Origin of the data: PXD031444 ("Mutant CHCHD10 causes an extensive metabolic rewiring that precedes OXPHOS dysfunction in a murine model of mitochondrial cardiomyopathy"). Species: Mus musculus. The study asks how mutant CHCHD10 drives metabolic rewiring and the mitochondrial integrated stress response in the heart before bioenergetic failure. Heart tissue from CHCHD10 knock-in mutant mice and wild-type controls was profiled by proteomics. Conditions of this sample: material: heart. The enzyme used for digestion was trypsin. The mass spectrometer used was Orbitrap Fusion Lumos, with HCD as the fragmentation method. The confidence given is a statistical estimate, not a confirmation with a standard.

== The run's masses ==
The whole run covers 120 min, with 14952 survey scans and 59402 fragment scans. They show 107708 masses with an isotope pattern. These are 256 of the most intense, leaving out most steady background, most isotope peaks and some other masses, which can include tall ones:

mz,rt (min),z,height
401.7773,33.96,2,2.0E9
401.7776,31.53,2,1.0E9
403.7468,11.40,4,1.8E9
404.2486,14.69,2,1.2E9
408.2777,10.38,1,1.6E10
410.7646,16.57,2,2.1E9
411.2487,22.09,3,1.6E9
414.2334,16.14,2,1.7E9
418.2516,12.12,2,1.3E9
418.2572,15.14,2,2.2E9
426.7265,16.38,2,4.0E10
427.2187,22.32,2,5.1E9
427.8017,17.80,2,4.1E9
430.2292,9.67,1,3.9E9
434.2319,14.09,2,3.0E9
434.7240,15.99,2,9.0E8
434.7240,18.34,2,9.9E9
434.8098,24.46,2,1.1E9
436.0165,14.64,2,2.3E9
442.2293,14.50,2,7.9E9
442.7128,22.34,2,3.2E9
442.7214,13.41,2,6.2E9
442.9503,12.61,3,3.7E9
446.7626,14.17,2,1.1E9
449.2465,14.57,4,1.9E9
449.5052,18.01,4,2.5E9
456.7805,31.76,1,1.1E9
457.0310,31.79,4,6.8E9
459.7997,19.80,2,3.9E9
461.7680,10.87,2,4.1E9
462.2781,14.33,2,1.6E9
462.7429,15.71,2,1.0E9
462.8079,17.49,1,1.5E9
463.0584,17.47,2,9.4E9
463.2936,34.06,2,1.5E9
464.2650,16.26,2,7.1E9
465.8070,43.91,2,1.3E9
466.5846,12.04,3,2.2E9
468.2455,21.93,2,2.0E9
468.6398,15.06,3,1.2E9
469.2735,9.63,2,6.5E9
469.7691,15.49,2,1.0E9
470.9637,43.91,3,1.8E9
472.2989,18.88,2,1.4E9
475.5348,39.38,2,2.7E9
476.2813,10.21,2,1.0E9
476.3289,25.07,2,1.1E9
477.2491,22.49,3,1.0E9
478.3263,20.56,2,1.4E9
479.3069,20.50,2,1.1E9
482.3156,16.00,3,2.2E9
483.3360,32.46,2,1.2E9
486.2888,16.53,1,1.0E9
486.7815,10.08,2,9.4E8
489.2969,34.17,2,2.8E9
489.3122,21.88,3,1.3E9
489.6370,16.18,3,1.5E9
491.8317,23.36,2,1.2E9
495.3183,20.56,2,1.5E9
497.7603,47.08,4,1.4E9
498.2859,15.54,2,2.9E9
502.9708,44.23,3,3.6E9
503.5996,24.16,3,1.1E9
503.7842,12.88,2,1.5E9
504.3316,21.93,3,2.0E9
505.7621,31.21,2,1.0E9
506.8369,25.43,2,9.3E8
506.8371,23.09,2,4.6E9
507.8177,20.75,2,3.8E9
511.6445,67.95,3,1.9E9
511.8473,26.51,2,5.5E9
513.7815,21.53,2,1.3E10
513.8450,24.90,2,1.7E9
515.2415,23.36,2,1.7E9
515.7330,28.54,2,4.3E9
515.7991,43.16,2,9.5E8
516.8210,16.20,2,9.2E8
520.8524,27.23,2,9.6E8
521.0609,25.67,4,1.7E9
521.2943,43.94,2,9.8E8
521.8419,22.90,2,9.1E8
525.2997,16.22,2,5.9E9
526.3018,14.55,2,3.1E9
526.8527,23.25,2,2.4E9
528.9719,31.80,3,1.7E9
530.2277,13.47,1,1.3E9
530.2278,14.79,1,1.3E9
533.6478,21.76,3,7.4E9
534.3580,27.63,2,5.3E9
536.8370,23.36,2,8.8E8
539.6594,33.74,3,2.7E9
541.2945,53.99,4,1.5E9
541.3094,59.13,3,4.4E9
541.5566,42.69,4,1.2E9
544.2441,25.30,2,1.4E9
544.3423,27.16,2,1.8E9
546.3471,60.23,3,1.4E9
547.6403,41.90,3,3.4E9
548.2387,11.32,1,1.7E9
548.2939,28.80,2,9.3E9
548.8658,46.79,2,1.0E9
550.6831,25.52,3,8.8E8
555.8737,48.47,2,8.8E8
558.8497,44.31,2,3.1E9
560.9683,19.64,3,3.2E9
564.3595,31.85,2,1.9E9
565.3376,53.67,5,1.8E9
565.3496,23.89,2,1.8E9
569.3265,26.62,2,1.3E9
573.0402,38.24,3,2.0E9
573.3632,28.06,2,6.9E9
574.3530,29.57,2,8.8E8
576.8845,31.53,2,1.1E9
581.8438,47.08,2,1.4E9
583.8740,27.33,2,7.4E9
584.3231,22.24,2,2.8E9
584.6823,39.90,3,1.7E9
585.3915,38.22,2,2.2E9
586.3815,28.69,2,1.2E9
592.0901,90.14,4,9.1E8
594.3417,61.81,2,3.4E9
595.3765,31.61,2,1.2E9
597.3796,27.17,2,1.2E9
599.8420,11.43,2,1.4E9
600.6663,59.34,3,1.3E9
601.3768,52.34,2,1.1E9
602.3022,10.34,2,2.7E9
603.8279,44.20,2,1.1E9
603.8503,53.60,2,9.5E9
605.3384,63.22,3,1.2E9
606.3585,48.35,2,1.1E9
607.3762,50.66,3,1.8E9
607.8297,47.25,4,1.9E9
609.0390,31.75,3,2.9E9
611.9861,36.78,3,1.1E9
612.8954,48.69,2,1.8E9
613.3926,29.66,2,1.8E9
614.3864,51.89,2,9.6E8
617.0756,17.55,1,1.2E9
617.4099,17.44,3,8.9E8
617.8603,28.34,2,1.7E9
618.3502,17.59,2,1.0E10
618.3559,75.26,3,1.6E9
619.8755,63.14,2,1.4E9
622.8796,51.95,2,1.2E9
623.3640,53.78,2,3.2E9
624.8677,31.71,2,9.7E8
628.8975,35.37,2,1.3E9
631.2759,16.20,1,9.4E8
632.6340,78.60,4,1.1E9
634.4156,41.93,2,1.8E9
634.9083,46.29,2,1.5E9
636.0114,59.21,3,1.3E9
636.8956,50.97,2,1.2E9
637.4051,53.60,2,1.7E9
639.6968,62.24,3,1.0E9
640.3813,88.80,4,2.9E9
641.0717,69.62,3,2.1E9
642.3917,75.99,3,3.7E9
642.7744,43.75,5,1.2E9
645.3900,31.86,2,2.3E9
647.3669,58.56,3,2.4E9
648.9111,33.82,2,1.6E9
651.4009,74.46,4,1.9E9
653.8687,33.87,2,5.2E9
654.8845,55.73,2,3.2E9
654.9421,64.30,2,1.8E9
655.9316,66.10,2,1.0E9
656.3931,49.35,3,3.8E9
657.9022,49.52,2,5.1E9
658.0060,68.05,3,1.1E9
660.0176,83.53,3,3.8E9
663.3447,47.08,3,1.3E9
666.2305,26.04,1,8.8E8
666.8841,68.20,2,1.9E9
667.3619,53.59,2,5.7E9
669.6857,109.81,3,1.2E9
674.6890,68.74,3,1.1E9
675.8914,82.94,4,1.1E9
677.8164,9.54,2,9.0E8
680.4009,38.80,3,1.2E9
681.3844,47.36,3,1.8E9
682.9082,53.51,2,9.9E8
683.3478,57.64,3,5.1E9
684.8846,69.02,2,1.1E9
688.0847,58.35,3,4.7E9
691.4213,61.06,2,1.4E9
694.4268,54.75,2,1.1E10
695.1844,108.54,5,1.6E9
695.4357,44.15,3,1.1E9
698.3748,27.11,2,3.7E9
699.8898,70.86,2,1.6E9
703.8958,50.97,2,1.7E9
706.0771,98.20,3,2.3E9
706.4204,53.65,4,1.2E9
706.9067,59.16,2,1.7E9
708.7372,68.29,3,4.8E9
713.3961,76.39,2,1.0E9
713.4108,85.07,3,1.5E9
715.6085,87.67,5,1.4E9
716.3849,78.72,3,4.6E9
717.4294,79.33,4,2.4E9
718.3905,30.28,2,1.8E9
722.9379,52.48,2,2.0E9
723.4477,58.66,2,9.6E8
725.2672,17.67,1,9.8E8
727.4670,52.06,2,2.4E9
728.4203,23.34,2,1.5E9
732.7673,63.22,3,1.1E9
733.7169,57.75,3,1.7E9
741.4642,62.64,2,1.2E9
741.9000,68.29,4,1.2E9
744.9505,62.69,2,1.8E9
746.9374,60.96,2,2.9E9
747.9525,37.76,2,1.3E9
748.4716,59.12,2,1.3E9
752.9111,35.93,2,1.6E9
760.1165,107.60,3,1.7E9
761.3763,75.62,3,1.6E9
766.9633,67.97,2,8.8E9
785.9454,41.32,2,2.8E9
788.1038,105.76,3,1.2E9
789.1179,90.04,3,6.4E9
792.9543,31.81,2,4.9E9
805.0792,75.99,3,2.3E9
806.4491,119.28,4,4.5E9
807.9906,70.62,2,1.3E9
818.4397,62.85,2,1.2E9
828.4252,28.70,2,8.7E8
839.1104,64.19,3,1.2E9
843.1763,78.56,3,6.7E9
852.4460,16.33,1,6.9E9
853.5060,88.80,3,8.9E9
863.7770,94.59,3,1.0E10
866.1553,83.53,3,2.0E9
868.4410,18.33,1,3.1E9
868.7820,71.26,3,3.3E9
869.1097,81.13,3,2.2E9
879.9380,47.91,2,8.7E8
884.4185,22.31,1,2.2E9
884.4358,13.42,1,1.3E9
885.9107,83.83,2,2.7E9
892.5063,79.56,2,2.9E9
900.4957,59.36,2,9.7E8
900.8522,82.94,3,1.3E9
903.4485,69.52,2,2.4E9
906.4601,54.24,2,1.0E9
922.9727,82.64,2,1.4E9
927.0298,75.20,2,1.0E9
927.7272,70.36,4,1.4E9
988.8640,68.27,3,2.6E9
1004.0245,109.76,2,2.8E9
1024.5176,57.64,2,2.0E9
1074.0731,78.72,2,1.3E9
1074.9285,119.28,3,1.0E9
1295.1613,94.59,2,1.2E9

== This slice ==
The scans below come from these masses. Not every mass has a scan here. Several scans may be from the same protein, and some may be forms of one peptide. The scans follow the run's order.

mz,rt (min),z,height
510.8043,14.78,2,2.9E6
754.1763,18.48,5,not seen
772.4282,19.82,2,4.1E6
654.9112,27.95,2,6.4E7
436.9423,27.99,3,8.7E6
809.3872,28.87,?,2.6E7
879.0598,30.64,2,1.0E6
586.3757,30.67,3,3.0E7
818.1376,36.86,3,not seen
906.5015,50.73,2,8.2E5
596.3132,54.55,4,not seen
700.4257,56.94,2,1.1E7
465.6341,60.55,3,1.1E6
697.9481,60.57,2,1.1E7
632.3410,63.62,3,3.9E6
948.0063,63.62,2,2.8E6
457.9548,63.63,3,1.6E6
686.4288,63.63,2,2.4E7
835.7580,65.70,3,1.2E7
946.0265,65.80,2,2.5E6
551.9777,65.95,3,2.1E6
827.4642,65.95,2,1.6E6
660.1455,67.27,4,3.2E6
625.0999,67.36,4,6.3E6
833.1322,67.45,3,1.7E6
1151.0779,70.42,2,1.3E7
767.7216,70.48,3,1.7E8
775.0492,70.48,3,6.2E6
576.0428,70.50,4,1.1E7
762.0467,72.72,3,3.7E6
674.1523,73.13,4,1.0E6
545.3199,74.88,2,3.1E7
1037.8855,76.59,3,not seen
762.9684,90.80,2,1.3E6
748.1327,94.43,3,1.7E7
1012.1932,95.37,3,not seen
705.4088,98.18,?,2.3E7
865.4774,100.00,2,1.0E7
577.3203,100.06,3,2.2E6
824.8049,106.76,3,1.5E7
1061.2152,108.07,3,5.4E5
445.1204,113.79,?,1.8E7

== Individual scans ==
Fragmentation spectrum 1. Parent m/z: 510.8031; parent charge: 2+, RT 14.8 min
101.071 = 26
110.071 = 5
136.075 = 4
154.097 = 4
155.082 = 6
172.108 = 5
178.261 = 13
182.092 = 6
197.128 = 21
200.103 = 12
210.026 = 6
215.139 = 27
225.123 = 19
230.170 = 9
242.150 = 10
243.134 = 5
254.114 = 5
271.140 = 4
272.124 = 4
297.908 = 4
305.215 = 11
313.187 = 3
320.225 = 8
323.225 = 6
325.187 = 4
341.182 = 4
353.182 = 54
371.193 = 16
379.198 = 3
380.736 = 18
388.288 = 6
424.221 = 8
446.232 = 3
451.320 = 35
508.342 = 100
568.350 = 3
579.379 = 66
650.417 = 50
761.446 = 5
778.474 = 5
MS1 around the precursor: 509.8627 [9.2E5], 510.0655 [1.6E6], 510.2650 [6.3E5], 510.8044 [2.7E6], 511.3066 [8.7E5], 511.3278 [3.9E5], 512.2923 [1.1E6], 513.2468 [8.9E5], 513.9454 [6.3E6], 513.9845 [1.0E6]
Peak identities:
imm. Q 101.071
int QA-28 172.108
int QA 200.103
a2 215.139
b2-18 225.123
int LQ 242.150
b2 243.134
int QAA 271.140
intact tag 305.215
int LQA 313.187
b3-18 353.182
b3 371.193
b4-18 424.221
y1 451.320
y2 508.342
y3 579.379
y4 650.417
y5-17 761.446
y5 778.474
Match: ELQAAGK[+304.2071]
How sure: 0.99

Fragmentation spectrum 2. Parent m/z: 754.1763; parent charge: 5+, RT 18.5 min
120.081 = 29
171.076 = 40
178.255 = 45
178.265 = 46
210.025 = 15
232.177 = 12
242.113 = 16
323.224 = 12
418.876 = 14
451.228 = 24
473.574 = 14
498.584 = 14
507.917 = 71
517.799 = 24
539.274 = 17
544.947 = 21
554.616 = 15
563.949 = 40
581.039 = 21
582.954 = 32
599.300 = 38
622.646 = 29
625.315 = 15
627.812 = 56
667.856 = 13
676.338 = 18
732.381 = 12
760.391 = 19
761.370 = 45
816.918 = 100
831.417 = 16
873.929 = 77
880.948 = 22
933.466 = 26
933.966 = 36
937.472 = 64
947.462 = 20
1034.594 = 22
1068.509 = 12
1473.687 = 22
Peak identities:
imm. F 120.081
int GP[+15.9949] 171.076
int P[+15.9949]GA 242.113
b10^3 418.876
b11^3 451.228
b13^3 507.917
y7^2 517.799
y13^3 544.947
b15^3 563.949
b16^3 582.954
b9^2 599.300
y16^3 625.315
b10^2 627.812
y10^2 667.856
b11^2 676.338
y12^2 760.391
b13^2 761.370
y13^2 816.918
b16^2 873.929
y15^2 880.948
y16^2 937.472
b17^2 947.462
y7 1034.594
Match: [+304.2071]-GGP[+15.9949]GERGEHGPP[+15.9949]GPAGFP[+15.9949]GAP[+15.9949]GQNGEP[+15.9949]GAK[+304.2071]GER
How sure: 0.30

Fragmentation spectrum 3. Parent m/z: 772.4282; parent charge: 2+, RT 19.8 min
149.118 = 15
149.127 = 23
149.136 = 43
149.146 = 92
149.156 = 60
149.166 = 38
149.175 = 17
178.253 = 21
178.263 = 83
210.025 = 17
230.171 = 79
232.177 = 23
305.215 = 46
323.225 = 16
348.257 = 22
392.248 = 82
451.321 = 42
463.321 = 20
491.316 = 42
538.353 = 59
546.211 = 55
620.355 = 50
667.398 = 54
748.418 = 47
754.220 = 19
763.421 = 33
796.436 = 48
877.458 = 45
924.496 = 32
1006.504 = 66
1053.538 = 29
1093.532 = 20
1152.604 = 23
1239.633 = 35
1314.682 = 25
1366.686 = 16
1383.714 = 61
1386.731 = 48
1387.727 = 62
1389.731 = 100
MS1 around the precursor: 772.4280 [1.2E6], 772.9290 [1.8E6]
Peak identities:
intact tag 305.215
b1 392.248
y1 451.321
a2 463.321
b2 491.316
y2 538.353
b3 620.355
y3 667.398
b4 748.418
parent-18^2 763.421
y4 796.436
b5 877.458
y5 924.496
b6 1006.504
y6 1053.538
b7 1093.532
y7 1152.604
Match: [+304.2071]-SVEQEESK[+304.2071]
How sure: 0.99

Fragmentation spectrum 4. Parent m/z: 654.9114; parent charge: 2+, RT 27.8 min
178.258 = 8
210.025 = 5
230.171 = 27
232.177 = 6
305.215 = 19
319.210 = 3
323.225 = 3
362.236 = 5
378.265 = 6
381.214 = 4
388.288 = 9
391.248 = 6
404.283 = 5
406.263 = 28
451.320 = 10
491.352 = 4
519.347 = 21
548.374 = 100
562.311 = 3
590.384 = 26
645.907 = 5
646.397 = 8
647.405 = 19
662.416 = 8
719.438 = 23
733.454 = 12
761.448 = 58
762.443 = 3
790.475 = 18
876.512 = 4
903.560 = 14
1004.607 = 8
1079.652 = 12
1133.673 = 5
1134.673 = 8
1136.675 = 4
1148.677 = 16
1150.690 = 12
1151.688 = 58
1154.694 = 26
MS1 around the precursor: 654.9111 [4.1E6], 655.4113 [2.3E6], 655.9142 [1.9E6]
Peak identities:
intact tag 305.215
a1 378.265
b1 406.263
y1 451.320
a2 491.352
b2 519.347
y2 548.374
b3 590.384
parent-18^2 645.907
parent-17^2 646.397
b4 647.405
y3 662.416
y4 719.438
a5 733.454
b5 761.448
y5 790.475
y6 903.560
Match: [+304.2071]-TLAGNPK[+304.2071]
How sure: 0.99

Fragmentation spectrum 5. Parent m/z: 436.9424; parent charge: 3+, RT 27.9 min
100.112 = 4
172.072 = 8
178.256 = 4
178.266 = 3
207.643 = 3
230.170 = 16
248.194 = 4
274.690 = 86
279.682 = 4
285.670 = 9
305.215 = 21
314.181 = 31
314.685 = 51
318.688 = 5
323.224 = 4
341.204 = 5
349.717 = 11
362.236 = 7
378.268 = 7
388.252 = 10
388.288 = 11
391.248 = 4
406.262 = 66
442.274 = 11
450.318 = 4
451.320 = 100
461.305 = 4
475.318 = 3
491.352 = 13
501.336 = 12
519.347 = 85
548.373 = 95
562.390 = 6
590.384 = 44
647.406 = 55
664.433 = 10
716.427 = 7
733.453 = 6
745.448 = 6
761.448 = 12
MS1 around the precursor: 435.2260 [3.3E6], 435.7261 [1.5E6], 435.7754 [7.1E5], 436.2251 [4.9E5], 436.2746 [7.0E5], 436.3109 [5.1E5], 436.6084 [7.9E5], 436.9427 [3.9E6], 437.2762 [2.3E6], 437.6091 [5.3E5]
Same neutral mass as scan 4, in a different charge state and at about the same time. The peaks in common include that scan's b1, b2, b3, b4, b5, y1 and y2.
Peak identities:
int GN 172.072
y2^2 274.690
intact tag 305.215
a1 378.268
b1 406.262
y1 451.320
a2 491.352
b2-18 501.336
b2 519.347
y2 548.373
a3 562.390
b3 590.384
b4 647.406
a5 733.453
b5 761.448
Match: [+304.2071]-TLAGNPK[+304.2071]
How sure: 0.99

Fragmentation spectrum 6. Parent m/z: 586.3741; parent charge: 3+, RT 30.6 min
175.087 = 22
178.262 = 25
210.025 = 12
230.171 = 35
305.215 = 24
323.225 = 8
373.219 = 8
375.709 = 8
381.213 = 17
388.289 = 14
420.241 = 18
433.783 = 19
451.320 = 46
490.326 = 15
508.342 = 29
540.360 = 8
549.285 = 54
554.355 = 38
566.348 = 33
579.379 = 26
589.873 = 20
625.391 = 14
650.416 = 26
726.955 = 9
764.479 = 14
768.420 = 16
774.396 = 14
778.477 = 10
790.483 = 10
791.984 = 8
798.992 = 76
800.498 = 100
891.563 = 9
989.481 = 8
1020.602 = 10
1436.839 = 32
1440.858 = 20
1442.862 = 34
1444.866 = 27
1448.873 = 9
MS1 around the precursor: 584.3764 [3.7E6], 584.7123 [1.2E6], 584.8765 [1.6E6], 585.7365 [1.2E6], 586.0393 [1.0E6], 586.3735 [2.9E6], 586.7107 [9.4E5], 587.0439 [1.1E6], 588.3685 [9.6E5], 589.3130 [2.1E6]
Compared with scan 1, this peptide measures about 736.51 Da heavier. The peaks in common include scan 1's y1, y2, y3, y4 and y5.
Peak identities:
intact tag 305.215
b2^2 433.783
y1 451.320
b3^2 490.326
y2 508.342
b4^2 554.355
y3 579.379
b5^2 589.873
b6^2 625.391
y4 650.416
y5 778.477
y6 891.563
y7 1020.602
Match: [+304.2071]-K[+304.2071]ELQAAGK[+304.2071]
How sure: 0.99

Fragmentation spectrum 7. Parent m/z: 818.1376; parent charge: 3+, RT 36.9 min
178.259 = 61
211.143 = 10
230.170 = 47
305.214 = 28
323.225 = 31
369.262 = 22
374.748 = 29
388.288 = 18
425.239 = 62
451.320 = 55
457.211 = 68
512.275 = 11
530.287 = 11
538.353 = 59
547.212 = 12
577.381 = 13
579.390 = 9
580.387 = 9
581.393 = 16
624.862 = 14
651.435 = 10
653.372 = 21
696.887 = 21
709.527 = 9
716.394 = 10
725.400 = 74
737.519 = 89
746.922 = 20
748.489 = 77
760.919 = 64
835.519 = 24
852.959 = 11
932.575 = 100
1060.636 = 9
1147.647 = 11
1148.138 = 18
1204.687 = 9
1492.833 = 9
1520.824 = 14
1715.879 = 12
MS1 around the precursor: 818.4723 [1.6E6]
Peak identities:
int PL 211.143
intact tag 305.214
b1^2 369.262
y4^2 374.748
y1 451.320
y2 538.353
b6^2 624.862
y3 651.435
b7^2 653.372
b8^2 696.887
a1 709.527
b9-18^2 716.394
b9^2 725.400
b1 737.519
y4 748.489
b10^2 760.919
y5 835.519
b12^2 852.959
y6 932.575
y8 1060.636
y9 1147.647
y10 1204.687
a10 1492.833
b10 1520.824
y15 1715.879
Match: [+304.2071]-K[+304.2071]PGNNEGSGAPSPLSK[+304.2071]
How sure: 0.99

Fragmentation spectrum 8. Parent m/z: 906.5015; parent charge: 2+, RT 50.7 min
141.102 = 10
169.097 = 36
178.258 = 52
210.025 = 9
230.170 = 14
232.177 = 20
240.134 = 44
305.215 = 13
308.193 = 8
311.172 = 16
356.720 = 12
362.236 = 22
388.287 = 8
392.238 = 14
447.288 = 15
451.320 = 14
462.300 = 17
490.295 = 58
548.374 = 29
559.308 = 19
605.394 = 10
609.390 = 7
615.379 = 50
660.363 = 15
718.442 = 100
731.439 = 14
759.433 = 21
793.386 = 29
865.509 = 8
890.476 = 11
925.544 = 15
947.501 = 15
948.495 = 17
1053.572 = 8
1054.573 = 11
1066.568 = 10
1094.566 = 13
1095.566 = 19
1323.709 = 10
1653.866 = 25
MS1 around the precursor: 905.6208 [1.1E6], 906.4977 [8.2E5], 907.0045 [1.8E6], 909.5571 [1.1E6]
Peak identities:
intact tag 305.215
b1 362.236
y1 451.320
a2 462.300
b2 490.295
y2 548.374
y3 605.394
b4 660.363
y4 718.442
a5 731.439
b5 759.433
y5 865.509
b6 890.476
b7 947.501
y7 1053.572
a8 1066.568
b8 1094.566
Match: [+304.2071]-GQP[+15.9949]GVMGFP[+15.9949]GPK[+304.2071]
How sure: 0.75

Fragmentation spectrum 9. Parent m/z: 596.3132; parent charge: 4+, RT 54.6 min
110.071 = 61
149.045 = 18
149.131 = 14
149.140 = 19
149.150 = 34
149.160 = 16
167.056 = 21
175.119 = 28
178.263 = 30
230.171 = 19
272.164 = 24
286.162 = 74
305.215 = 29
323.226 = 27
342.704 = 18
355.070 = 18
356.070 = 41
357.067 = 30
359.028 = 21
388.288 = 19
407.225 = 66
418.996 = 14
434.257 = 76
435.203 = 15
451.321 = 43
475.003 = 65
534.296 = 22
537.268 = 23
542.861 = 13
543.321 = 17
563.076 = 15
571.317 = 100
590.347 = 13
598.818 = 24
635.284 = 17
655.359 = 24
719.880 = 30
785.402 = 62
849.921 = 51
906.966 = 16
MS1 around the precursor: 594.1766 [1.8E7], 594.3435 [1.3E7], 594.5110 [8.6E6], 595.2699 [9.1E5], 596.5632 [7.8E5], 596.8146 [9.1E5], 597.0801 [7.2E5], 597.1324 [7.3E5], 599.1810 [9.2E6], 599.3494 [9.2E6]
Peak identities:
imm. H 110.071
y1 175.119
b2^2 286.162
intact tag 305.215
b3^2 342.704
b4^2 407.225
b1 434.257
y3 435.203
y6^2 534.296
b6^2 537.268
a2 543.321
b2 571.317
y7^2 598.818
y5 635.284
y8^2 655.359
y9^2 719.880
y10^2 785.402
y11^2 849.921
Match: [+304.2071]-EHLEMELEK[+304.2071]AEMER
How sure: 0.99

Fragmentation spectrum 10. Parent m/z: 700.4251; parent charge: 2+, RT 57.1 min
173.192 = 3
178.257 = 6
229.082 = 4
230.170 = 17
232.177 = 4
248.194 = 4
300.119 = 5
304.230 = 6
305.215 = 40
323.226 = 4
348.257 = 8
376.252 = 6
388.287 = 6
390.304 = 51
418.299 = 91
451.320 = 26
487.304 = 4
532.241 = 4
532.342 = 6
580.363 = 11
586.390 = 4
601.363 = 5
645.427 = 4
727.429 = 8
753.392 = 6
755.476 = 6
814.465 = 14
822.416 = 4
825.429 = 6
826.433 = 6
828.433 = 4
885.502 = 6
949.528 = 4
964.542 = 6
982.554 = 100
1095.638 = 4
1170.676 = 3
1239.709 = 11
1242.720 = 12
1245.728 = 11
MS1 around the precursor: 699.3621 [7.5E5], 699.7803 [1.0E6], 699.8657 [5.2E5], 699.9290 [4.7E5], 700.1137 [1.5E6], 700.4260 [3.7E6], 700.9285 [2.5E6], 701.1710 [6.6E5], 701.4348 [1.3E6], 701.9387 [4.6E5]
Peak identities:
intact tag 305.215
a1 390.304
b1 418.299
y1 451.320
int PASFE 532.241
y2 580.363
b3 586.390
y3 727.429
y4 814.465
y5 885.502
b6 949.528
y6-18 964.542
y6 982.554
Match: [+304.2071]-IPASFEK[+304.2071]
How sure: 0.99

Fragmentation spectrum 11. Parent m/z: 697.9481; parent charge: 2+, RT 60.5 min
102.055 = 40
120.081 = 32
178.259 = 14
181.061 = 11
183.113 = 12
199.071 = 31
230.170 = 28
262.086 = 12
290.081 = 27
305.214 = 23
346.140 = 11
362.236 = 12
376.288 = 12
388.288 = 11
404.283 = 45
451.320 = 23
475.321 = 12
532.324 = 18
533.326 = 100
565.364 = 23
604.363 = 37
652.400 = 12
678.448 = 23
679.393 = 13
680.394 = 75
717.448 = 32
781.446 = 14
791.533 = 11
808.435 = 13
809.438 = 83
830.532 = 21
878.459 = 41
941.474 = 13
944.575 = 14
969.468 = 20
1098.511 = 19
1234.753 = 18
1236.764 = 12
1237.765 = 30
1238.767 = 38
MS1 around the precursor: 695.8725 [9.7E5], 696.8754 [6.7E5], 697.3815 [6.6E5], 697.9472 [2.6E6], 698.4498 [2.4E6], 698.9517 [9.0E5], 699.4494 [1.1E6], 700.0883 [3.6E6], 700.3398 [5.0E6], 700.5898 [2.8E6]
Peak identities:
imm. E 102.055
intact tag 305.214
b1 362.236
y1 451.320
b2 475.321
y2 565.364
b3 604.363
y3 678.448
b4 717.448
y4 791.533
b5 830.532
b6 944.575
Match: [+304.2071]-GIEILNK[+304.2071]
How sure: 0.99

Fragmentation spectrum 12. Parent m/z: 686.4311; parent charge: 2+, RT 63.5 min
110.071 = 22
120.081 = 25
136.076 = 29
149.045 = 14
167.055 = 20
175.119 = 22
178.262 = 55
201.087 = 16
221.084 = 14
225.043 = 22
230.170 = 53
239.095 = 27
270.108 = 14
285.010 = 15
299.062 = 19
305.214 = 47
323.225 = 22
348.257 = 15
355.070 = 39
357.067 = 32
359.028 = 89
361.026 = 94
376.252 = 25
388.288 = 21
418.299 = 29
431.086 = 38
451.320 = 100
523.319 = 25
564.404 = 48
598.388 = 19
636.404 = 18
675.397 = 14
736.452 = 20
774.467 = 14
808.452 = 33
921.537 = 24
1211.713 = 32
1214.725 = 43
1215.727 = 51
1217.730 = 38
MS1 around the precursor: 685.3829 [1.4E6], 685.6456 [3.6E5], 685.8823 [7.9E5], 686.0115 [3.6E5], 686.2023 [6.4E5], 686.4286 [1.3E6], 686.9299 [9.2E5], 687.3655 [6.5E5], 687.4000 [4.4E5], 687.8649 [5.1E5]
Peak identities:
imm. F 120.081
intact tag 305.214
a1 348.257
b1 376.252
y1 451.320
b2 523.319
y2 564.404
b3 636.404
y4 736.452
b5 808.452
b6 921.537
Match: [+304.2071]-AFIGDIK[+304.2071]
How sure: 0.98

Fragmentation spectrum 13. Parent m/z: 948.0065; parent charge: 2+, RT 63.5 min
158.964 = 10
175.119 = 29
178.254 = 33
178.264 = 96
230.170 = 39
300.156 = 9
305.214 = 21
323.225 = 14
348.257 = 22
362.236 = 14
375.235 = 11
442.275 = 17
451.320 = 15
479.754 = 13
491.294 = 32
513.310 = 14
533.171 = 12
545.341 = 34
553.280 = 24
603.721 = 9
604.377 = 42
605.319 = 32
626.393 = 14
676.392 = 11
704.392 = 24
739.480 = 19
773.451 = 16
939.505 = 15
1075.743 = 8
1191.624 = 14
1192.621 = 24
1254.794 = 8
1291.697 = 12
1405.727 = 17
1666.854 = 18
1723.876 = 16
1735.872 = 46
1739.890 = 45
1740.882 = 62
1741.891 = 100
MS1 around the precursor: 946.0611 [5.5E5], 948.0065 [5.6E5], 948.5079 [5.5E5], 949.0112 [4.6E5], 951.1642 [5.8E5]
Peak identities:
y1 175.119
intact tag 305.214
b1 362.236
y3 375.235
y5 545.341
b3 605.319
a4 676.392
b4 704.392
y7 773.451
y11 1191.624
Match: [+304.2071]-GENVSTTEVEAVLSR
How sure: 0.99

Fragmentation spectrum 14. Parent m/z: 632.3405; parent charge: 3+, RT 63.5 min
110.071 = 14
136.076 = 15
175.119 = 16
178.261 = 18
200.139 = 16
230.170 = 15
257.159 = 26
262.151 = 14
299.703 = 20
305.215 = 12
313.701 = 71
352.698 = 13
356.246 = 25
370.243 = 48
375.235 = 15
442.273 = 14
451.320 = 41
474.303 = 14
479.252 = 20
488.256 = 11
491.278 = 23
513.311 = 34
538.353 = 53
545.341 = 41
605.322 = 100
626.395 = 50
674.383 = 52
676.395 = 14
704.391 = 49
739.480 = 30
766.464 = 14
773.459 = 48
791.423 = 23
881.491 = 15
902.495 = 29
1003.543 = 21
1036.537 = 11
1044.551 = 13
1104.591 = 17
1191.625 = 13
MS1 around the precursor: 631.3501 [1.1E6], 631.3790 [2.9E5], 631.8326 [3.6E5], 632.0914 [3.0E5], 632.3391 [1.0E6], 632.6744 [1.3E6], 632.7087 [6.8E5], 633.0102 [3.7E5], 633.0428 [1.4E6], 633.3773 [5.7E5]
The same neutral mass as scan 13, at another charge and at about the same time. The peaks in common include scan 13's b3, b4, y1, y3, y5, y7 and y11.
Peak identities:
y1 175.119
y2 262.151
intact tag 305.215
y3 375.235
y4 474.303
b2 491.278
y5 545.341
b3 605.322
y6 674.383
a4 676.395
b4 704.391
y7 773.459
b5 791.423
y8 902.495
y9 1003.543
y10 1104.591
y11 1191.625
Match: [+304.2071]-GENVSTTEVEAVLSR
How sure: 0.99
Likely also present: [+304.2071]-HALIIYDDLSK[+304.2071], charge 3, m/z 632.71; its peaks: y1 451.320, b2 513.311, y2 538.353, b3 626.395, b4 739.480, y4 766.464, y5 881.491, y6 1044.551

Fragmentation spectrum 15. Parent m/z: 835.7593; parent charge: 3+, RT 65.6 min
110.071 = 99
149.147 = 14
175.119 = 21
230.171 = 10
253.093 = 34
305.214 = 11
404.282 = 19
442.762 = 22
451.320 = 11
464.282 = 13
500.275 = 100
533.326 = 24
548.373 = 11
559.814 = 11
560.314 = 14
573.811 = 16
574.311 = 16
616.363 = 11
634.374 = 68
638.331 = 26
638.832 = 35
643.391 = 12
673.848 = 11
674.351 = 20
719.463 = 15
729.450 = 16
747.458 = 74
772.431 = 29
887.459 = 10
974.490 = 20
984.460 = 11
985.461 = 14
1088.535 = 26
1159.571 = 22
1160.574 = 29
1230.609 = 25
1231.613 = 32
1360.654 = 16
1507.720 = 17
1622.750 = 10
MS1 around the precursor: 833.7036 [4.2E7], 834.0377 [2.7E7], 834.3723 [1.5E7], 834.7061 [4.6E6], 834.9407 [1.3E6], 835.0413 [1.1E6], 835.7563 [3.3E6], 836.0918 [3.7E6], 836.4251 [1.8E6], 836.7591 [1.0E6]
Peak identities:
imm. H 110.071
y1 175.119
int HD 253.093
intact tag 305.214
b1 404.282
b5^2 442.762
b6^2 500.275
b2 533.326
b7^2 573.811
b7^2 iso1 574.311
b3-18 616.363
b3 634.374
b8^2 638.331
b8^2 iso1 638.832
y5 643.391
b9^2 673.848
a4 719.463
b4-18 729.450
b4 747.458
y6 772.431
y7 887.459
y8 974.490
y9 1088.535
y10 1159.571
y10 iso1 1160.574
y11 1230.609
y11 iso1 1231.613
Match: [+304.2071]-VETLHDFEAANSDELNLQR
How sure: 0.99

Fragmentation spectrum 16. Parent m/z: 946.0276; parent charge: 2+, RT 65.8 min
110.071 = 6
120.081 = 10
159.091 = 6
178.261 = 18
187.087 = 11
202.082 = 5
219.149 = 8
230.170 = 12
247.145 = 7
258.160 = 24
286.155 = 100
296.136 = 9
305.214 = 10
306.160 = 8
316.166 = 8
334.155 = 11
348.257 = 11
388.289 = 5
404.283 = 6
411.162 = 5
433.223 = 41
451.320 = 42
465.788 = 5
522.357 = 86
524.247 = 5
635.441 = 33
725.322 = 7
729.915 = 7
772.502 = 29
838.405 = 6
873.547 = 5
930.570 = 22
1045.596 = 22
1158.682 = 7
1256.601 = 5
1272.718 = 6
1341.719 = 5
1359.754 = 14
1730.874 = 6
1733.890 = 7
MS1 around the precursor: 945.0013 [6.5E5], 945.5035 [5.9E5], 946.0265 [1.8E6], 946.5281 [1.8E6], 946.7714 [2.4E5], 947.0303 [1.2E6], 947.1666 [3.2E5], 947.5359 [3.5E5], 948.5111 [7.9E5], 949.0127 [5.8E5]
Peak identities:
imm. H 110.071
imm. F 120.081
imm. W 159.091
int SN 202.082
int FV-28 219.149
int FV 247.145
a2 258.160
b2 286.155
int GTH 296.136
intact tag 305.214
int WF-28 306.160
int WF 334.155
int DGTH 411.162
b3 433.223
y1 451.320
y2 522.357
y3 635.441
y11^2 729.915
y4 772.502
y5 873.547
y6 930.570
y7 1045.596
y8 1158.682
b11 1256.601
y9 1272.718
y10 1359.754
Match: VWFVSNIDGTHIAK[+304.2071]
How sure: 0.99

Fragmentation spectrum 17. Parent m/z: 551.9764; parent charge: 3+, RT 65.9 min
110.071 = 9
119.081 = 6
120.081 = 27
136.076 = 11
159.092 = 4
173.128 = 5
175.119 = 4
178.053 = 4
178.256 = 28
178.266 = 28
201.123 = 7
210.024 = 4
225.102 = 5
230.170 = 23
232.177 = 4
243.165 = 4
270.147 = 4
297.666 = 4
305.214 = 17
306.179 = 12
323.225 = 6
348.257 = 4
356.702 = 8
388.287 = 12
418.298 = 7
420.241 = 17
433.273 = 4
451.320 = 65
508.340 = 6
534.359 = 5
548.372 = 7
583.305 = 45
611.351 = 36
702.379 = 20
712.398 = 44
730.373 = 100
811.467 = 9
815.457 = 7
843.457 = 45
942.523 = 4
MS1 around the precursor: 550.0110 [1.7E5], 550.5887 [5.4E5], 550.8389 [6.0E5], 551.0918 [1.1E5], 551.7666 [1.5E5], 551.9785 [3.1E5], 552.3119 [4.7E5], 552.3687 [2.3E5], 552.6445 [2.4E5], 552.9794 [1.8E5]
Peak identities:
imm. F 120.081
imm. Y 136.076
int VT-28 173.128
int VT 201.123
y2-17^2 297.666
intact tag 305.214
y2^2 306.179
y3^2 356.702
b1 420.241
y1 451.320
b2 583.305
y2 611.351
a3 702.379
y3 712.398
b3 730.373
y4 811.467
a4 815.457
b4 843.457
b5 942.523
Match: [+304.2071]-DYFIVTC[+57.0215]K[+304.2071]
How sure: 0.99

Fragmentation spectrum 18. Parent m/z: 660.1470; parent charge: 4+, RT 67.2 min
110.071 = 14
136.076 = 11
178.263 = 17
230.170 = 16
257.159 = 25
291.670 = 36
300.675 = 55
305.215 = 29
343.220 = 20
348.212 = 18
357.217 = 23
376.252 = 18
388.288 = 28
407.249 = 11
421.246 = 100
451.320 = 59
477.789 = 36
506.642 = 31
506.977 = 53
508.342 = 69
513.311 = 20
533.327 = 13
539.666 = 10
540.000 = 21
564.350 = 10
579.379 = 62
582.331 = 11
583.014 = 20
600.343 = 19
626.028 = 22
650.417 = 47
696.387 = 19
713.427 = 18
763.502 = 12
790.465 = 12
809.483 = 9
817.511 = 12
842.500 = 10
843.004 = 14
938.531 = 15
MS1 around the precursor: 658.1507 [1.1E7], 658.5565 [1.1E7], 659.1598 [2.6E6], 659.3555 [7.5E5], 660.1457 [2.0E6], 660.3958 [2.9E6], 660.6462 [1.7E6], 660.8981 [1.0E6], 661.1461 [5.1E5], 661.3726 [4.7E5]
Peak identities:
imm. H 110.071
b2^2 257.159
b3-18^2 291.670
b3^2 300.675
intact tag 305.215
b4-18^2 348.212
b4^2 357.217
b1 376.252
b5^2 421.246
y1 451.320
b6^2 477.789
b8^3 506.642
b8^3 iso1 506.977
y2 508.342
b2 513.311
b9^3 539.666
int MK[+304.2071] 564.350
y3 579.379
b3-18 582.331
b3 600.343
y4 650.417
b4 713.427
y5 763.502
int K[+304.2071]VEE 790.465
y10^2 842.500
y10^2 iso1 843.004
Match: [+304.2071]-AHSIQIMK[+304.2071]VEEIAAGK[+304.2071]
How sure: 0.99

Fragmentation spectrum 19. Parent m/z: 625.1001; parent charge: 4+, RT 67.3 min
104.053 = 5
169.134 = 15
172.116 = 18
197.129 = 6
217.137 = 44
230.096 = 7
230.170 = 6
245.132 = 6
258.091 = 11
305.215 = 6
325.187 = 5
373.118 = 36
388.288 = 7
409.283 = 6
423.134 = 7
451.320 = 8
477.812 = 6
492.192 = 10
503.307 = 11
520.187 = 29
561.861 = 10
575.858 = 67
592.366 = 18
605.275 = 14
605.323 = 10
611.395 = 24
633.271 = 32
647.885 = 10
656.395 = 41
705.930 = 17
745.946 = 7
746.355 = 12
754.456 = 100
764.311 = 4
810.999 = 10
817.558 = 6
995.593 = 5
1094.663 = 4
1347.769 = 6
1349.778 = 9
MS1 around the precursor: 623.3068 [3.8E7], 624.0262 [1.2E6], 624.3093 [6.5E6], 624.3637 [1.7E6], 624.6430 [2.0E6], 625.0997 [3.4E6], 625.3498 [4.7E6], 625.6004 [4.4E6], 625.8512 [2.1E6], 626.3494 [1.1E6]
Peak identities:
imm. M 104.053
int PV-28 169.134
int PV 197.129
a2 217.137
int PC[+57.0215]-28 230.096
b2 245.132
int PC[+57.0215] 258.091
intact tag 305.215
int PVQ 325.187
int PC[+57.0215]D 373.118
y4^2 409.283
int C[+57.0215]DF 423.134
y1 451.320
y5^2 477.812
y10^3 503.307
int PC[+57.0215]DF 520.187
y7^2 592.366
int PC[+57.0215]DFL 633.271
y8-17^2 647.885
y8^2 656.395
y9^2 705.930
y10-17^2 745.946
int PC[+57.0215]DFLI 746.355
y10^2 754.456
b6 764.311
y11^2 810.999
y4 817.558
Match: MIPC[+57.0215]DFLIPVQTQHPIRK[+304.2071]
How sure: 0.99

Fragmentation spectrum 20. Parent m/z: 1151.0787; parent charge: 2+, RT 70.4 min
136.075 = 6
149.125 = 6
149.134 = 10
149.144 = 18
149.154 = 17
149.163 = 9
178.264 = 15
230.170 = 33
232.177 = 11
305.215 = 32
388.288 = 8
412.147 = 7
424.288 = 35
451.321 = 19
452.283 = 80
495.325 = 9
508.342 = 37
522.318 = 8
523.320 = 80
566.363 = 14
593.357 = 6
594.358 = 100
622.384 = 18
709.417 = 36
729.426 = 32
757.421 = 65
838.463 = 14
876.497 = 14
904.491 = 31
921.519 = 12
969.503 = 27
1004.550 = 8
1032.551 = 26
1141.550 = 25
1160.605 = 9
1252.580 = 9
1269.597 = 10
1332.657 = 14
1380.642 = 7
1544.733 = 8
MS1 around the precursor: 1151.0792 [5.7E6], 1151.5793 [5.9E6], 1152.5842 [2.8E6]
Peak identities:
imm. Y 136.075
intact tag 305.215
a1 424.288
y1 451.321
b1 452.283
a2 495.325
y2 508.342
b2 523.320
a3 566.363
b3 594.358
y3 622.384
y4 709.417
a4 729.426
b4 757.421
y5 838.463
a5 876.497
b5 904.491
y6 969.503
a6 1004.550
b6 1032.551
y8 1141.550
b7 1160.605
y9-17 1252.580
y9 1269.597
b9 1332.657
y10-17 1380.642
y11 1544.733
Match: [+304.2071]-FAAYFQQGDMESNGK[+304.2071]
How sure: 0.99

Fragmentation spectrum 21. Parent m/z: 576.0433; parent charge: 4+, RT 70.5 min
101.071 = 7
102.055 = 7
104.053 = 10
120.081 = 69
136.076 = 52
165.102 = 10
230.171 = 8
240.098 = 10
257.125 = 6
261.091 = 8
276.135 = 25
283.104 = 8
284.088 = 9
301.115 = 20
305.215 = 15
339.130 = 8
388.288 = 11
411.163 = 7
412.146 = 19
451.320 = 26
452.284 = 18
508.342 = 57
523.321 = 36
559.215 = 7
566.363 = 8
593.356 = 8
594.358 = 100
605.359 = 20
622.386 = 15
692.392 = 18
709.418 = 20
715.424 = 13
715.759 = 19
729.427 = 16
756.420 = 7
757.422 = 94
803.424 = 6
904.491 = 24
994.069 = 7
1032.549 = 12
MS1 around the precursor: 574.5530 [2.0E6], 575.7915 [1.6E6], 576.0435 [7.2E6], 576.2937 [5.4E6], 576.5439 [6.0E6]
The same neutral mass as scan 20, at another charge and at about the same time. The peaks in common include scan 20's b3, b4, b5, b6, y1, y2, y3 and y4.
Peak identities:
imm. Q 101.071
imm. E 102.055
imm. M 104.053
imm. F 120.081
imm. Y 136.076
int QQ 257.125
int ME 261.091
int FQ 276.135
int QGD 301.115
intact tag 305.215
y1 451.320
b1 452.284
y2 508.342
b2 523.321
a3 566.363
b3 594.358
y3-17 605.359
y3 622.386
y4-17 692.392
y4 709.418
a4 729.427
b4 757.422
b5 904.491
b6 1032.549
Match: [+304.2071]-FAAYFQQGDMESNGK[+304.2071]
How sure: 0.99

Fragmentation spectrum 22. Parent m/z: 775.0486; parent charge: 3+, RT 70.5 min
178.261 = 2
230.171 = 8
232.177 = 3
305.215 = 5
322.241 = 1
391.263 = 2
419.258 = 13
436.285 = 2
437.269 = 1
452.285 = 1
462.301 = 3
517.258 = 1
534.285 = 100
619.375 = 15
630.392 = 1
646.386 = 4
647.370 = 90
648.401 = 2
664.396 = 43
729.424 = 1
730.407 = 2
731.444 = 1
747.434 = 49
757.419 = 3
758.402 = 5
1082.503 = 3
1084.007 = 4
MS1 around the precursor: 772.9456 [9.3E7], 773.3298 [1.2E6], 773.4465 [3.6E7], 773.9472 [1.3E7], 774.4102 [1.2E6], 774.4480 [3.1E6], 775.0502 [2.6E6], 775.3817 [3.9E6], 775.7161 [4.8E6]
Peak identities:
intact tag 305.215
b1 452.285
a4 729.424
b4 757.419
Match: [+304.2071]-FAAYFQQGDMESNGK[+304.2071] plus a sodium ion in place of a proton (+21.982 Da), site not determined
How sure: 0.30

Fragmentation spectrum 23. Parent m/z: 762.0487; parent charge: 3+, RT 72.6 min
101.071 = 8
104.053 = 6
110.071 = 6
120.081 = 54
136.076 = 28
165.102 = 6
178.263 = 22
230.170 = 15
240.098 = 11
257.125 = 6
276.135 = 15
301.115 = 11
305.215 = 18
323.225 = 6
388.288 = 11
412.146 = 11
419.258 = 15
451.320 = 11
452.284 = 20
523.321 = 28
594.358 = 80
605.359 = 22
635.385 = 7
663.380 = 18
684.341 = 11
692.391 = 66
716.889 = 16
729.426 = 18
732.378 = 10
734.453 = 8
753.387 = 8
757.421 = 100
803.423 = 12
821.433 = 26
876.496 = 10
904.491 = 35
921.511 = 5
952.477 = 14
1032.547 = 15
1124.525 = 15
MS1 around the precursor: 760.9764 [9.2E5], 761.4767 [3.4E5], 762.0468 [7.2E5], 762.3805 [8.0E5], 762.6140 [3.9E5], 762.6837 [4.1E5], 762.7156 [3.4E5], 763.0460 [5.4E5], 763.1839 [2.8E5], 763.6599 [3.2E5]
Compared with scan 20, this peptide measures about 17.02 Da lighter. Shared peaks include that scan's b1, b2, b3, b4, b5, b6 and y1. Shifted by that mass: that scan's y3 to 605.359, y4 to 692.391, y5 to 821.433, y6 to 952.477, y8 to 1124.525.
Peak identities:
imm. Q 101.071
imm. M 104.053
imm. F 120.081
imm. Y 136.076
int QQ 257.125
int FQ 276.135
int QGD 301.115
intact tag 305.215
y1 451.320
b1 452.284
b2 523.321
b3 594.358
y3 605.359
y4 692.391
a4 729.426
b4 757.421
y5-18 803.423
y5 821.433
a5 876.496
b5 904.491
y6 952.477
b6 1032.547
y8 1124.525
Match: [+304.2071]-FAAYFQQGDMESN[-17.0265]GK[+304.2071]
How sure: 0.75

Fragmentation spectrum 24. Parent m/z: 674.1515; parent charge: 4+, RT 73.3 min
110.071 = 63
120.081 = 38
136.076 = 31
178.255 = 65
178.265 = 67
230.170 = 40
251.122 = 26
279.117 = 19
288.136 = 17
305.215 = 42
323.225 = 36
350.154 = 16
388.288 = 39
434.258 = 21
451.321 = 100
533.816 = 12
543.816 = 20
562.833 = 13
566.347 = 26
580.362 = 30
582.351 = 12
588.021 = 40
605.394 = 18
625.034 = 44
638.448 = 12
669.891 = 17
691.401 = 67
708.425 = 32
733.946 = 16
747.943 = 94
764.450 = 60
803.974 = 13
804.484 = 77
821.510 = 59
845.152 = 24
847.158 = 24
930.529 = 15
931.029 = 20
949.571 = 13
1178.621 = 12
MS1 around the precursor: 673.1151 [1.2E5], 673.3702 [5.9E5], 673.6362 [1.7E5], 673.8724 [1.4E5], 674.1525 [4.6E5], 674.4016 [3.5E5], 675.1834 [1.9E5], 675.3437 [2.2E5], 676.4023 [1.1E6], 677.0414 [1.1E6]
Peak identities:
imm. H 110.071
intact tag 305.215
y1 451.321
y6^2 543.816
b5^2 562.833
y2 580.362
b11^3 582.351
b12^3 625.034
parent-17^4 669.891
b8^2 691.401
y3 708.425
b9^2 747.943
b10^2 804.484
y4 821.510
y5 949.571
Match: [+304.2071]-SNK[+304.2071]GELSGLLHQLQEK[+304.2071]
How sure: 0.99

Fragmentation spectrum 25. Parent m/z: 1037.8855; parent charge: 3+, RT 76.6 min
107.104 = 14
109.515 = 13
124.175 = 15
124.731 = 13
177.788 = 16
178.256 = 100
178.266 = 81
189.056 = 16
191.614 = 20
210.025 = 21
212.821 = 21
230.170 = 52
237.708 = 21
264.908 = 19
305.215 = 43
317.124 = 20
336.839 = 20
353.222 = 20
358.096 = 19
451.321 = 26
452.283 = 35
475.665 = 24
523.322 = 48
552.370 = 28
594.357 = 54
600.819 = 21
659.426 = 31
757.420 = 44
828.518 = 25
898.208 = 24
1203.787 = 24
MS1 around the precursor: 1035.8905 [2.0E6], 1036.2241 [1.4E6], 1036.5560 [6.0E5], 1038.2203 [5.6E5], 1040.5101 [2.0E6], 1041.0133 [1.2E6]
Relative to scan 21, this peptide measures about 810.49 Da heavier. Recurring here: that scan's b1, b2, b3, b4 and y1.
Peak identities:
intact tag 305.215
y1 451.321
b1 452.283
b2 523.322
y2 552.370
b3 594.357
y6^2 659.426
b4 757.420
y4 828.518
Match: [+304.2071]-FAAYFQQGDMESN[+0.9840]GK[+304.2071]YITK[+304.2071]
How sure: 0.70
Also possible: [+304.2071]-FAAYFQQGDMESNGK[+304.2071]YITK[+304.2071] as its M+1 isotope (confidence 0.15)

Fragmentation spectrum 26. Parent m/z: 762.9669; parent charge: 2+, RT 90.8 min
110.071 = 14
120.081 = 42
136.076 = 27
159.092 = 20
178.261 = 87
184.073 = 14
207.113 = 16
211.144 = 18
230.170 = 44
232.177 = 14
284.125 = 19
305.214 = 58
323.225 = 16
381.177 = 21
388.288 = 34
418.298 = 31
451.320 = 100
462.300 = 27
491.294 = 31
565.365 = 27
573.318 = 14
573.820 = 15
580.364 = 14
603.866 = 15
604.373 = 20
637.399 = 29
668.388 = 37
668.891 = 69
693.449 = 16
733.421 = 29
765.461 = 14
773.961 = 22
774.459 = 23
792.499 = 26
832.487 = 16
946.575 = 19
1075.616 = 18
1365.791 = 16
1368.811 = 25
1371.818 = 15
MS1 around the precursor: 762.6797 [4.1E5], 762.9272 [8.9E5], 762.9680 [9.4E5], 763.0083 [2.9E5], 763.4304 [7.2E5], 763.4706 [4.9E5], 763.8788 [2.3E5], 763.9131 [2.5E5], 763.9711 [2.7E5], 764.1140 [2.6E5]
Peak identities:
imm. W 159.092
intact tag 305.214
y1 451.320
b1 491.294
y2 580.364
b2 604.373
y3 693.449
b3 733.421
b4 832.487
Match: [+304.2071]-WLEVLEK[+304.2071]
How sure: 0.99

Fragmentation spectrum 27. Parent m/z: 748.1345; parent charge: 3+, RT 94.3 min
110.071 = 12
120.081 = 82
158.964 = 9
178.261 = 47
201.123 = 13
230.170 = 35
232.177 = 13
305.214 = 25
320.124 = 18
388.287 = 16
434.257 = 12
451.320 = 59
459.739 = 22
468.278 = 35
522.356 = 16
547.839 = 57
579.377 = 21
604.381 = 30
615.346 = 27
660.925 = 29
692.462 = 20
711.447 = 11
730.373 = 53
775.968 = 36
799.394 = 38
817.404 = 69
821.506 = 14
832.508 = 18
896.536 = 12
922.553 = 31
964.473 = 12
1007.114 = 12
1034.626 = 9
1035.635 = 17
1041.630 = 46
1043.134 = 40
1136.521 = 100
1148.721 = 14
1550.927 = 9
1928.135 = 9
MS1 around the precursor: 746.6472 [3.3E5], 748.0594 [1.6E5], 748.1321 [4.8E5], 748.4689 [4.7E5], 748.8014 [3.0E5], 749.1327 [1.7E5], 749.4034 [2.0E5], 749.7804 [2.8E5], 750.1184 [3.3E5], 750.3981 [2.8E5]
Peak identities:
intact tag 305.214
b1 434.257
y1 451.320
b4^2 547.839
y2 579.377
b5^2 604.381
b6^2 660.925
y3 692.462
b7^2 711.447
b8^2 775.968
y4 821.506
b9^2 832.508
b10^2 896.536
y5 922.553
y6 1035.635
y7 1148.721
b8 1550.927
Match: [+304.2071]-ELK[+304.2071]DLLTELQK[+304.2071]
How sure: 0.99

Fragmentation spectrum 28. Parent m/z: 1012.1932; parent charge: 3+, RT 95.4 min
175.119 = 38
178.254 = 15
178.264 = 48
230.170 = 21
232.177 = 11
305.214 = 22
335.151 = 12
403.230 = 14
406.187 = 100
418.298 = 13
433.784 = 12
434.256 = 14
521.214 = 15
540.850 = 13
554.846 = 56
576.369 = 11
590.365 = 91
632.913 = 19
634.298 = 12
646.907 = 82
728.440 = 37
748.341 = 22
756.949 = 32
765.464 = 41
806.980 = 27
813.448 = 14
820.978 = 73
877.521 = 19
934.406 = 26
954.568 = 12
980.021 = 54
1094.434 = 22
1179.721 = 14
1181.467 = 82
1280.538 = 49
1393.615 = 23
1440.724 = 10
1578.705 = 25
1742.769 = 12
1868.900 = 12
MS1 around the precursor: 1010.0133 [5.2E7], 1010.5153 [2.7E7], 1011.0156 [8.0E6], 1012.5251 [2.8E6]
Peak identities:
y1 175.119
intact tag 305.214
y2 335.151
y3 406.187
b2^2 433.784
b1 434.256
y4 521.214
b4^2 554.846
b5^2 590.365
y5 634.298
b6^2 646.907
b7^2 728.440
y6 748.341
b8^2 756.949
b9^2 820.978
b10^2 877.521
y8 934.406
y9 1094.434
b5 1179.721
y10 1181.467
y11 1280.538
y12 1393.615
y14 1578.705
Match: [+304.2071]-EK[+304.2071]LEALYGQLVSC[+57.0215]GENLDAC[+57.0215]R as its M+1 isotope
How sure: 0.99

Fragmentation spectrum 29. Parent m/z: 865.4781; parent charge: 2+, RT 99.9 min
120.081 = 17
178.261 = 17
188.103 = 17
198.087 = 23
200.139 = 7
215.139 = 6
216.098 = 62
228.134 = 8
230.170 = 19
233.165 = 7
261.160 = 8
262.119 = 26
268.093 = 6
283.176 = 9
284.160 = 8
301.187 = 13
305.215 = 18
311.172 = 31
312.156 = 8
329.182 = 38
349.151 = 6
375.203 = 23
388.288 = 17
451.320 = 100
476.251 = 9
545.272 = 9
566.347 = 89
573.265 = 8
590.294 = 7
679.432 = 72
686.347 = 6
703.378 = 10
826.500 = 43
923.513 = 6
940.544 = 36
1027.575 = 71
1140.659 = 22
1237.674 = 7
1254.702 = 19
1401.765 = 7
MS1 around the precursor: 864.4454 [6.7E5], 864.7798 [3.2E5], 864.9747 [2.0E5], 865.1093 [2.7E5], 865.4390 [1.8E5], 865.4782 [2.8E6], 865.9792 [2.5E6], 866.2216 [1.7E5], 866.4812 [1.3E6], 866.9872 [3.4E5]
Peak identities:
imm. F 120.081
a2 188.103
b2-18 198.087
int NL-28 200.139
int TL 215.139
b2 216.098
int NL 228.134
int LF-28 233.165
int LF 261.160
int FN 262.119
a3 301.187
intact tag 305.215
b3-18 311.172
b3-17 312.156
b3 329.182
int SNF 349.151
int LFN 375.203
y1 451.320
b4 476.251
y2 566.347
b5-17 573.265
b5 590.294
y3 679.432
b6-17 686.347
b6 703.378
y4 826.500
y5-17 923.513
y5 940.544
y6 1027.575
y7 1140.659
y8-17 1237.674
y8 1254.702
y9 1401.765
Match: NTLFNLSNFLDK[+304.2071]
How sure: 0.99

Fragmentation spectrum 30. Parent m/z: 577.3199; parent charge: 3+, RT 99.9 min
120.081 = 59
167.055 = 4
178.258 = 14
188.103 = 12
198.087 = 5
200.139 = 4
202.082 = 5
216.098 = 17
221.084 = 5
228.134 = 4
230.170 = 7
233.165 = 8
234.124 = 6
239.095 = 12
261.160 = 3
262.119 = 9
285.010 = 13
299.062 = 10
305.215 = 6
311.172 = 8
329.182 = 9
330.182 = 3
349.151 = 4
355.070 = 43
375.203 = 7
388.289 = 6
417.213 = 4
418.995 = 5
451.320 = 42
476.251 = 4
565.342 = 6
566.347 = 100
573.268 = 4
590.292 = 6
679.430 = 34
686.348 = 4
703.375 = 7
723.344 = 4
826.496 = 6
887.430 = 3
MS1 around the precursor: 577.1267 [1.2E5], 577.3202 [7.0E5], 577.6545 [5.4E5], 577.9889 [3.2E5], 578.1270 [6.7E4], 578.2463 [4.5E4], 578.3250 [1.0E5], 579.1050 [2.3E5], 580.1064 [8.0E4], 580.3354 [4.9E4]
Same neutral mass as scan 29, at another charge and at about the same time. Shared peaks include scan 29's b3, b4, b5, b6, y1, y2, y3 and y4.
Peak identities:
imm. F 120.081
a2 188.103
b2-18 198.087
int NL-28 200.139
int SN 202.082
b2 216.098
int NL 228.134
int LF-28 233.165
int FN-28 234.124
int LF 261.160
int FN 262.119
intact tag 305.215
b3-18 311.172
b3 329.182
int SNF 349.151
int LFN 375.203
y1 451.320
b4 476.251
y2 566.347
b5-17 573.268
b5 590.292
y3 679.430
b6-17 686.348
b6 703.375
y4 826.496
b8-17 887.430
Match: NTLFNLSNFLDK[+304.2071]
How sure: 0.99

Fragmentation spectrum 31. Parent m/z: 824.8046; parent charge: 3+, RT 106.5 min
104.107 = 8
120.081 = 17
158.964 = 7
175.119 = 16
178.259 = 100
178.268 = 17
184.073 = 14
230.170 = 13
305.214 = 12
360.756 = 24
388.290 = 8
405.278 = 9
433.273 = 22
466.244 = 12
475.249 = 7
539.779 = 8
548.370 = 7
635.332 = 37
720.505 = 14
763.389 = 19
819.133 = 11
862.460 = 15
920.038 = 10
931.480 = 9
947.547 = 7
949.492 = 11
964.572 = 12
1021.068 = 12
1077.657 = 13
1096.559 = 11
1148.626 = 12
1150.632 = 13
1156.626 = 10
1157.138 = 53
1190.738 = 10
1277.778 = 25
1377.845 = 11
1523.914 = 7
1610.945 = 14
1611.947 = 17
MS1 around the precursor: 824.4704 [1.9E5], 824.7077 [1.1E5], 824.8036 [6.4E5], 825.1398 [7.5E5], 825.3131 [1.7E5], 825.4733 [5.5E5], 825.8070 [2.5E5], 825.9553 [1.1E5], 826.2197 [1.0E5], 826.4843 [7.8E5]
Peak identities:
imm. F 120.081
y1 175.119
intact tag 305.214
y3^2 360.756
a1 405.278
b1 433.273
b3 635.332
y3 720.505
b4 763.389
parent-17^3 819.133
b5 862.460
b6-18 931.480
y5-17 947.547
b6 949.492
y5 964.572
y6 1077.657
b7 1096.559
y7 1190.738
y8 1277.778
y10 1523.914
y11 1610.945
y11 iso1 1611.947
Match: [+304.2071]-QSDQVSFVSLIEDLK[+304.2071]R
How sure: 0.99

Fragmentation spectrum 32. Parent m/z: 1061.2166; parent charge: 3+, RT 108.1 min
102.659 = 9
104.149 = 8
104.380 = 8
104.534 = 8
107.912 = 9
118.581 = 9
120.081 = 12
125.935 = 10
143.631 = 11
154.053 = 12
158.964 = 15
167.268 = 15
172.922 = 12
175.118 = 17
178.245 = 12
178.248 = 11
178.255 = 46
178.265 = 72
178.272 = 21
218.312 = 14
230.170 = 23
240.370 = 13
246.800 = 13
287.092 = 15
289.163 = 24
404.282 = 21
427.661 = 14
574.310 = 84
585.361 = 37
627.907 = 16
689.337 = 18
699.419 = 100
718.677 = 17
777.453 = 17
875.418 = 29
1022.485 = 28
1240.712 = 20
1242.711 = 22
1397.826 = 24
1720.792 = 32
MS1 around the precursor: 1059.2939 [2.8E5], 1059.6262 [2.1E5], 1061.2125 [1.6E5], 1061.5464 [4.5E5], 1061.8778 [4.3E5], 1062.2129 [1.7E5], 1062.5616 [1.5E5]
Peak identities:
imm. F 120.081
y1 175.118
y3 289.163
b1 404.282
y5 574.310
b5^2 585.361
y6 689.337
b7^2 699.419
y7 875.418
y8 1022.485
b7 1397.826
y14-64 1720.792
Match: [+304.2071]-VK[+304.2071]EFGIDPQNM[+15.9949]FEFWDWVGGR
How sure: 0.90

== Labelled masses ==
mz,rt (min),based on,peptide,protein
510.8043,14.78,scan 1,ELQAAGK[+304.2071],Gpi
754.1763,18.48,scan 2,[+304.2071]-GGP[+15.9949]GERGEHGPP[+15.9949]GPAGFP[+15.9949]GAP[+15.9949]GQNGEP[+15.9949]GAK[+304.2071]GER (only a guess),"Col3a1, if the peptide is right"
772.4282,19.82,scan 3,[+304.2071]-SVEQEESK[+304.2071],Ktn1
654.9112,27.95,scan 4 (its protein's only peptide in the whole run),[+304.2071]-TLAGNPK[+304.2071],Sh3bgrl3 (rests on one peptide)
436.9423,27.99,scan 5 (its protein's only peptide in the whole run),[+304.2071]-TLAGNPK[+304.2071],Sh3bgrl3 (rests on one peptide)
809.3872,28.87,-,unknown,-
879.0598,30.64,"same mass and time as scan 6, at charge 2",[+304.2071]-K[+304.2071]ELQAAGK[+304.2071],Gpi
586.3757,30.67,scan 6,[+304.2071]-K[+304.2071]ELQAAGK[+304.2071],Gpi
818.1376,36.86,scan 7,[+304.2071]-K[+304.2071]PGNNEGSGAPSPLSK[+304.2071],Snap91
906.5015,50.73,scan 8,[+304.2071]-GQP[+15.9949]GVMGFP[+15.9949]GPK[+304.2071] (uncertain),"Col3a1 (or a close relative), if the peptide is right"
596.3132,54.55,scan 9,[+304.2071]-EHLEMELEK[+304.2071]AEMER,Ktn1
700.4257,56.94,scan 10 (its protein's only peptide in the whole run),[+304.2071]-IPASFEK[+304.2071],Apod (rests on one peptide)
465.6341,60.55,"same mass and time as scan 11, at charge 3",[+304.2071]-GIEILNK[+304.2071],Itih1
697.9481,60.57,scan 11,[+304.2071]-GIEILNK[+304.2071],Itih1
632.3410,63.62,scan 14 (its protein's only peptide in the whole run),[+304.2071]-GENVSTTEVEAVLSR,Slc27a1 (rests on one peptide)
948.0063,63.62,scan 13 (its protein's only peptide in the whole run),[+304.2071]-GENVSTTEVEAVLSR,Slc27a1 (rests on one peptide)
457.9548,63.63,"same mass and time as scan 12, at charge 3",[+304.2071]-AFIGDIK[+304.2071],Itih1
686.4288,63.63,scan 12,[+304.2071]-AFIGDIK[+304.2071],Itih1
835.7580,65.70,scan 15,[+304.2071]-VETLHDFEAANSDELNLQR,Amph
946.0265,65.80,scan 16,VWFVSNIDGTHIAK[+304.2071],Gpi
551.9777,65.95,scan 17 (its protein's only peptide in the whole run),[+304.2071]-DYFIVTC[+57.0215]K[+304.2071],C1ra (rests on one peptide)
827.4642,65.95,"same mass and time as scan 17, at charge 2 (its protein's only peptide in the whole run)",[+304.2071]-DYFIVTC[+57.0215]K[+304.2071],C1ra (rests on one peptide)
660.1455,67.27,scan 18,[+304.2071]-AHSIQIMK[+304.2071]VEEIAAGK[+304.2071],Rpl18a
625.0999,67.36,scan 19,MIPC[+57.0215]DFLIPVQTQHPIRK[+304.2071],Gpi
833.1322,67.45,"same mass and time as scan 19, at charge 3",MIPC[+57.0215]DFLIPVQTQHPIRK[+304.2071],Gpi
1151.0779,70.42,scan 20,[+304.2071]-FAAYFQQGDMESNGK[+304.2071],Gpi
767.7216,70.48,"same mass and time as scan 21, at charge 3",[+304.2071]-FAAYFQQGDMESNGK[+304.2071],Gpi
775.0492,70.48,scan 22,"[+304.2071]-FAAYFQQGDMESNGK[+304.2071], carrying a sodium ion in place of a proton (+21.982 Da) at an undetermined site (only a guess)","Gpi, if the peptide is right"
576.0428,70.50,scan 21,[+304.2071]-FAAYFQQGDMESNGK[+304.2071],Gpi
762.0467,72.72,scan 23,[+304.2071]-FAAYFQQGDMESN[-17.0265]GK[+304.2071] (uncertain),"Gpi, if the peptide is right"
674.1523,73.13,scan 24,[+304.2071]-SNK[+304.2071]GELSGLLHQLQEK[+304.2071],Ktn1
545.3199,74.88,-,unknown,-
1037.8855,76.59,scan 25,[+304.2071]-FAAYFQQGDMESN[+0.9840]GK[+304.2071]YITK[+304.2071] (uncertain),Gpi
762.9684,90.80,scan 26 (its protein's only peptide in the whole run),[+304.2071]-WLEVLEK[+304.2071],Gopc (rests on one peptide)
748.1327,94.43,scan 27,[+304.2071]-ELK[+304.2071]DLLTELQK[+304.2071],Ktn1
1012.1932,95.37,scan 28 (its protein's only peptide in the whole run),[+304.2071]-EK[+304.2071]LEALYGQLVSC[+57.0215]GENLDAC[+57.0215]R as its M+1 isotope,Fsd2 (rests on one peptide)
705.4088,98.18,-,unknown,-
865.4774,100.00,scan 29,NTLFNLSNFLDK[+304.2071],Snap91 (or a close relative)
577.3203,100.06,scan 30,NTLFNLSNFLDK[+304.2071],Snap91 (or a close relative)
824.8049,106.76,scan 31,[+304.2071]-QSDQVSFVSLIEDLK[+304.2071]R,Ktn1
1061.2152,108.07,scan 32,[+304.2071]-VK[+304.2071]EFGIDPQNM[+15.9949]FEFWDWVGGR,Gpi
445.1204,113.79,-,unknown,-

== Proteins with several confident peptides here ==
- Scans 1, 6, 16, 19, 20, 21, 25 and 32: 7 peptides of Glucose-6-phosphate isomerase (Gpi, P06745). These scans cover residues 181-194, 253-273, 348-366, 401-418 and 447-454 of its 558 residues. Scans 22 and 23 may belong here too.
- Scans 3, 9, 24, 27 and 31: 5 peptides of Kinectin (Ktn1, Q61595). These scans cover residues 325-340, 789-804, 1132-1139, 1183-1196 and 1205-1215 of its 1327 residues.
- Scans 7, 29 and 30: 2 peptides of Clathrin coat assembly protein AP180 (Snap91, Q61548). These scans cover residues 101-112 and 289-304 of its 901 residues. 1 of the peptides could also come from a close relative.
- Scans 11 and 12: 2 peptides of Inter-alpha-trypsin inhibitor heavy chain H1 (Itih1, Q61702). These scans cover residues 105-111 and 374-380 of its 907 residues.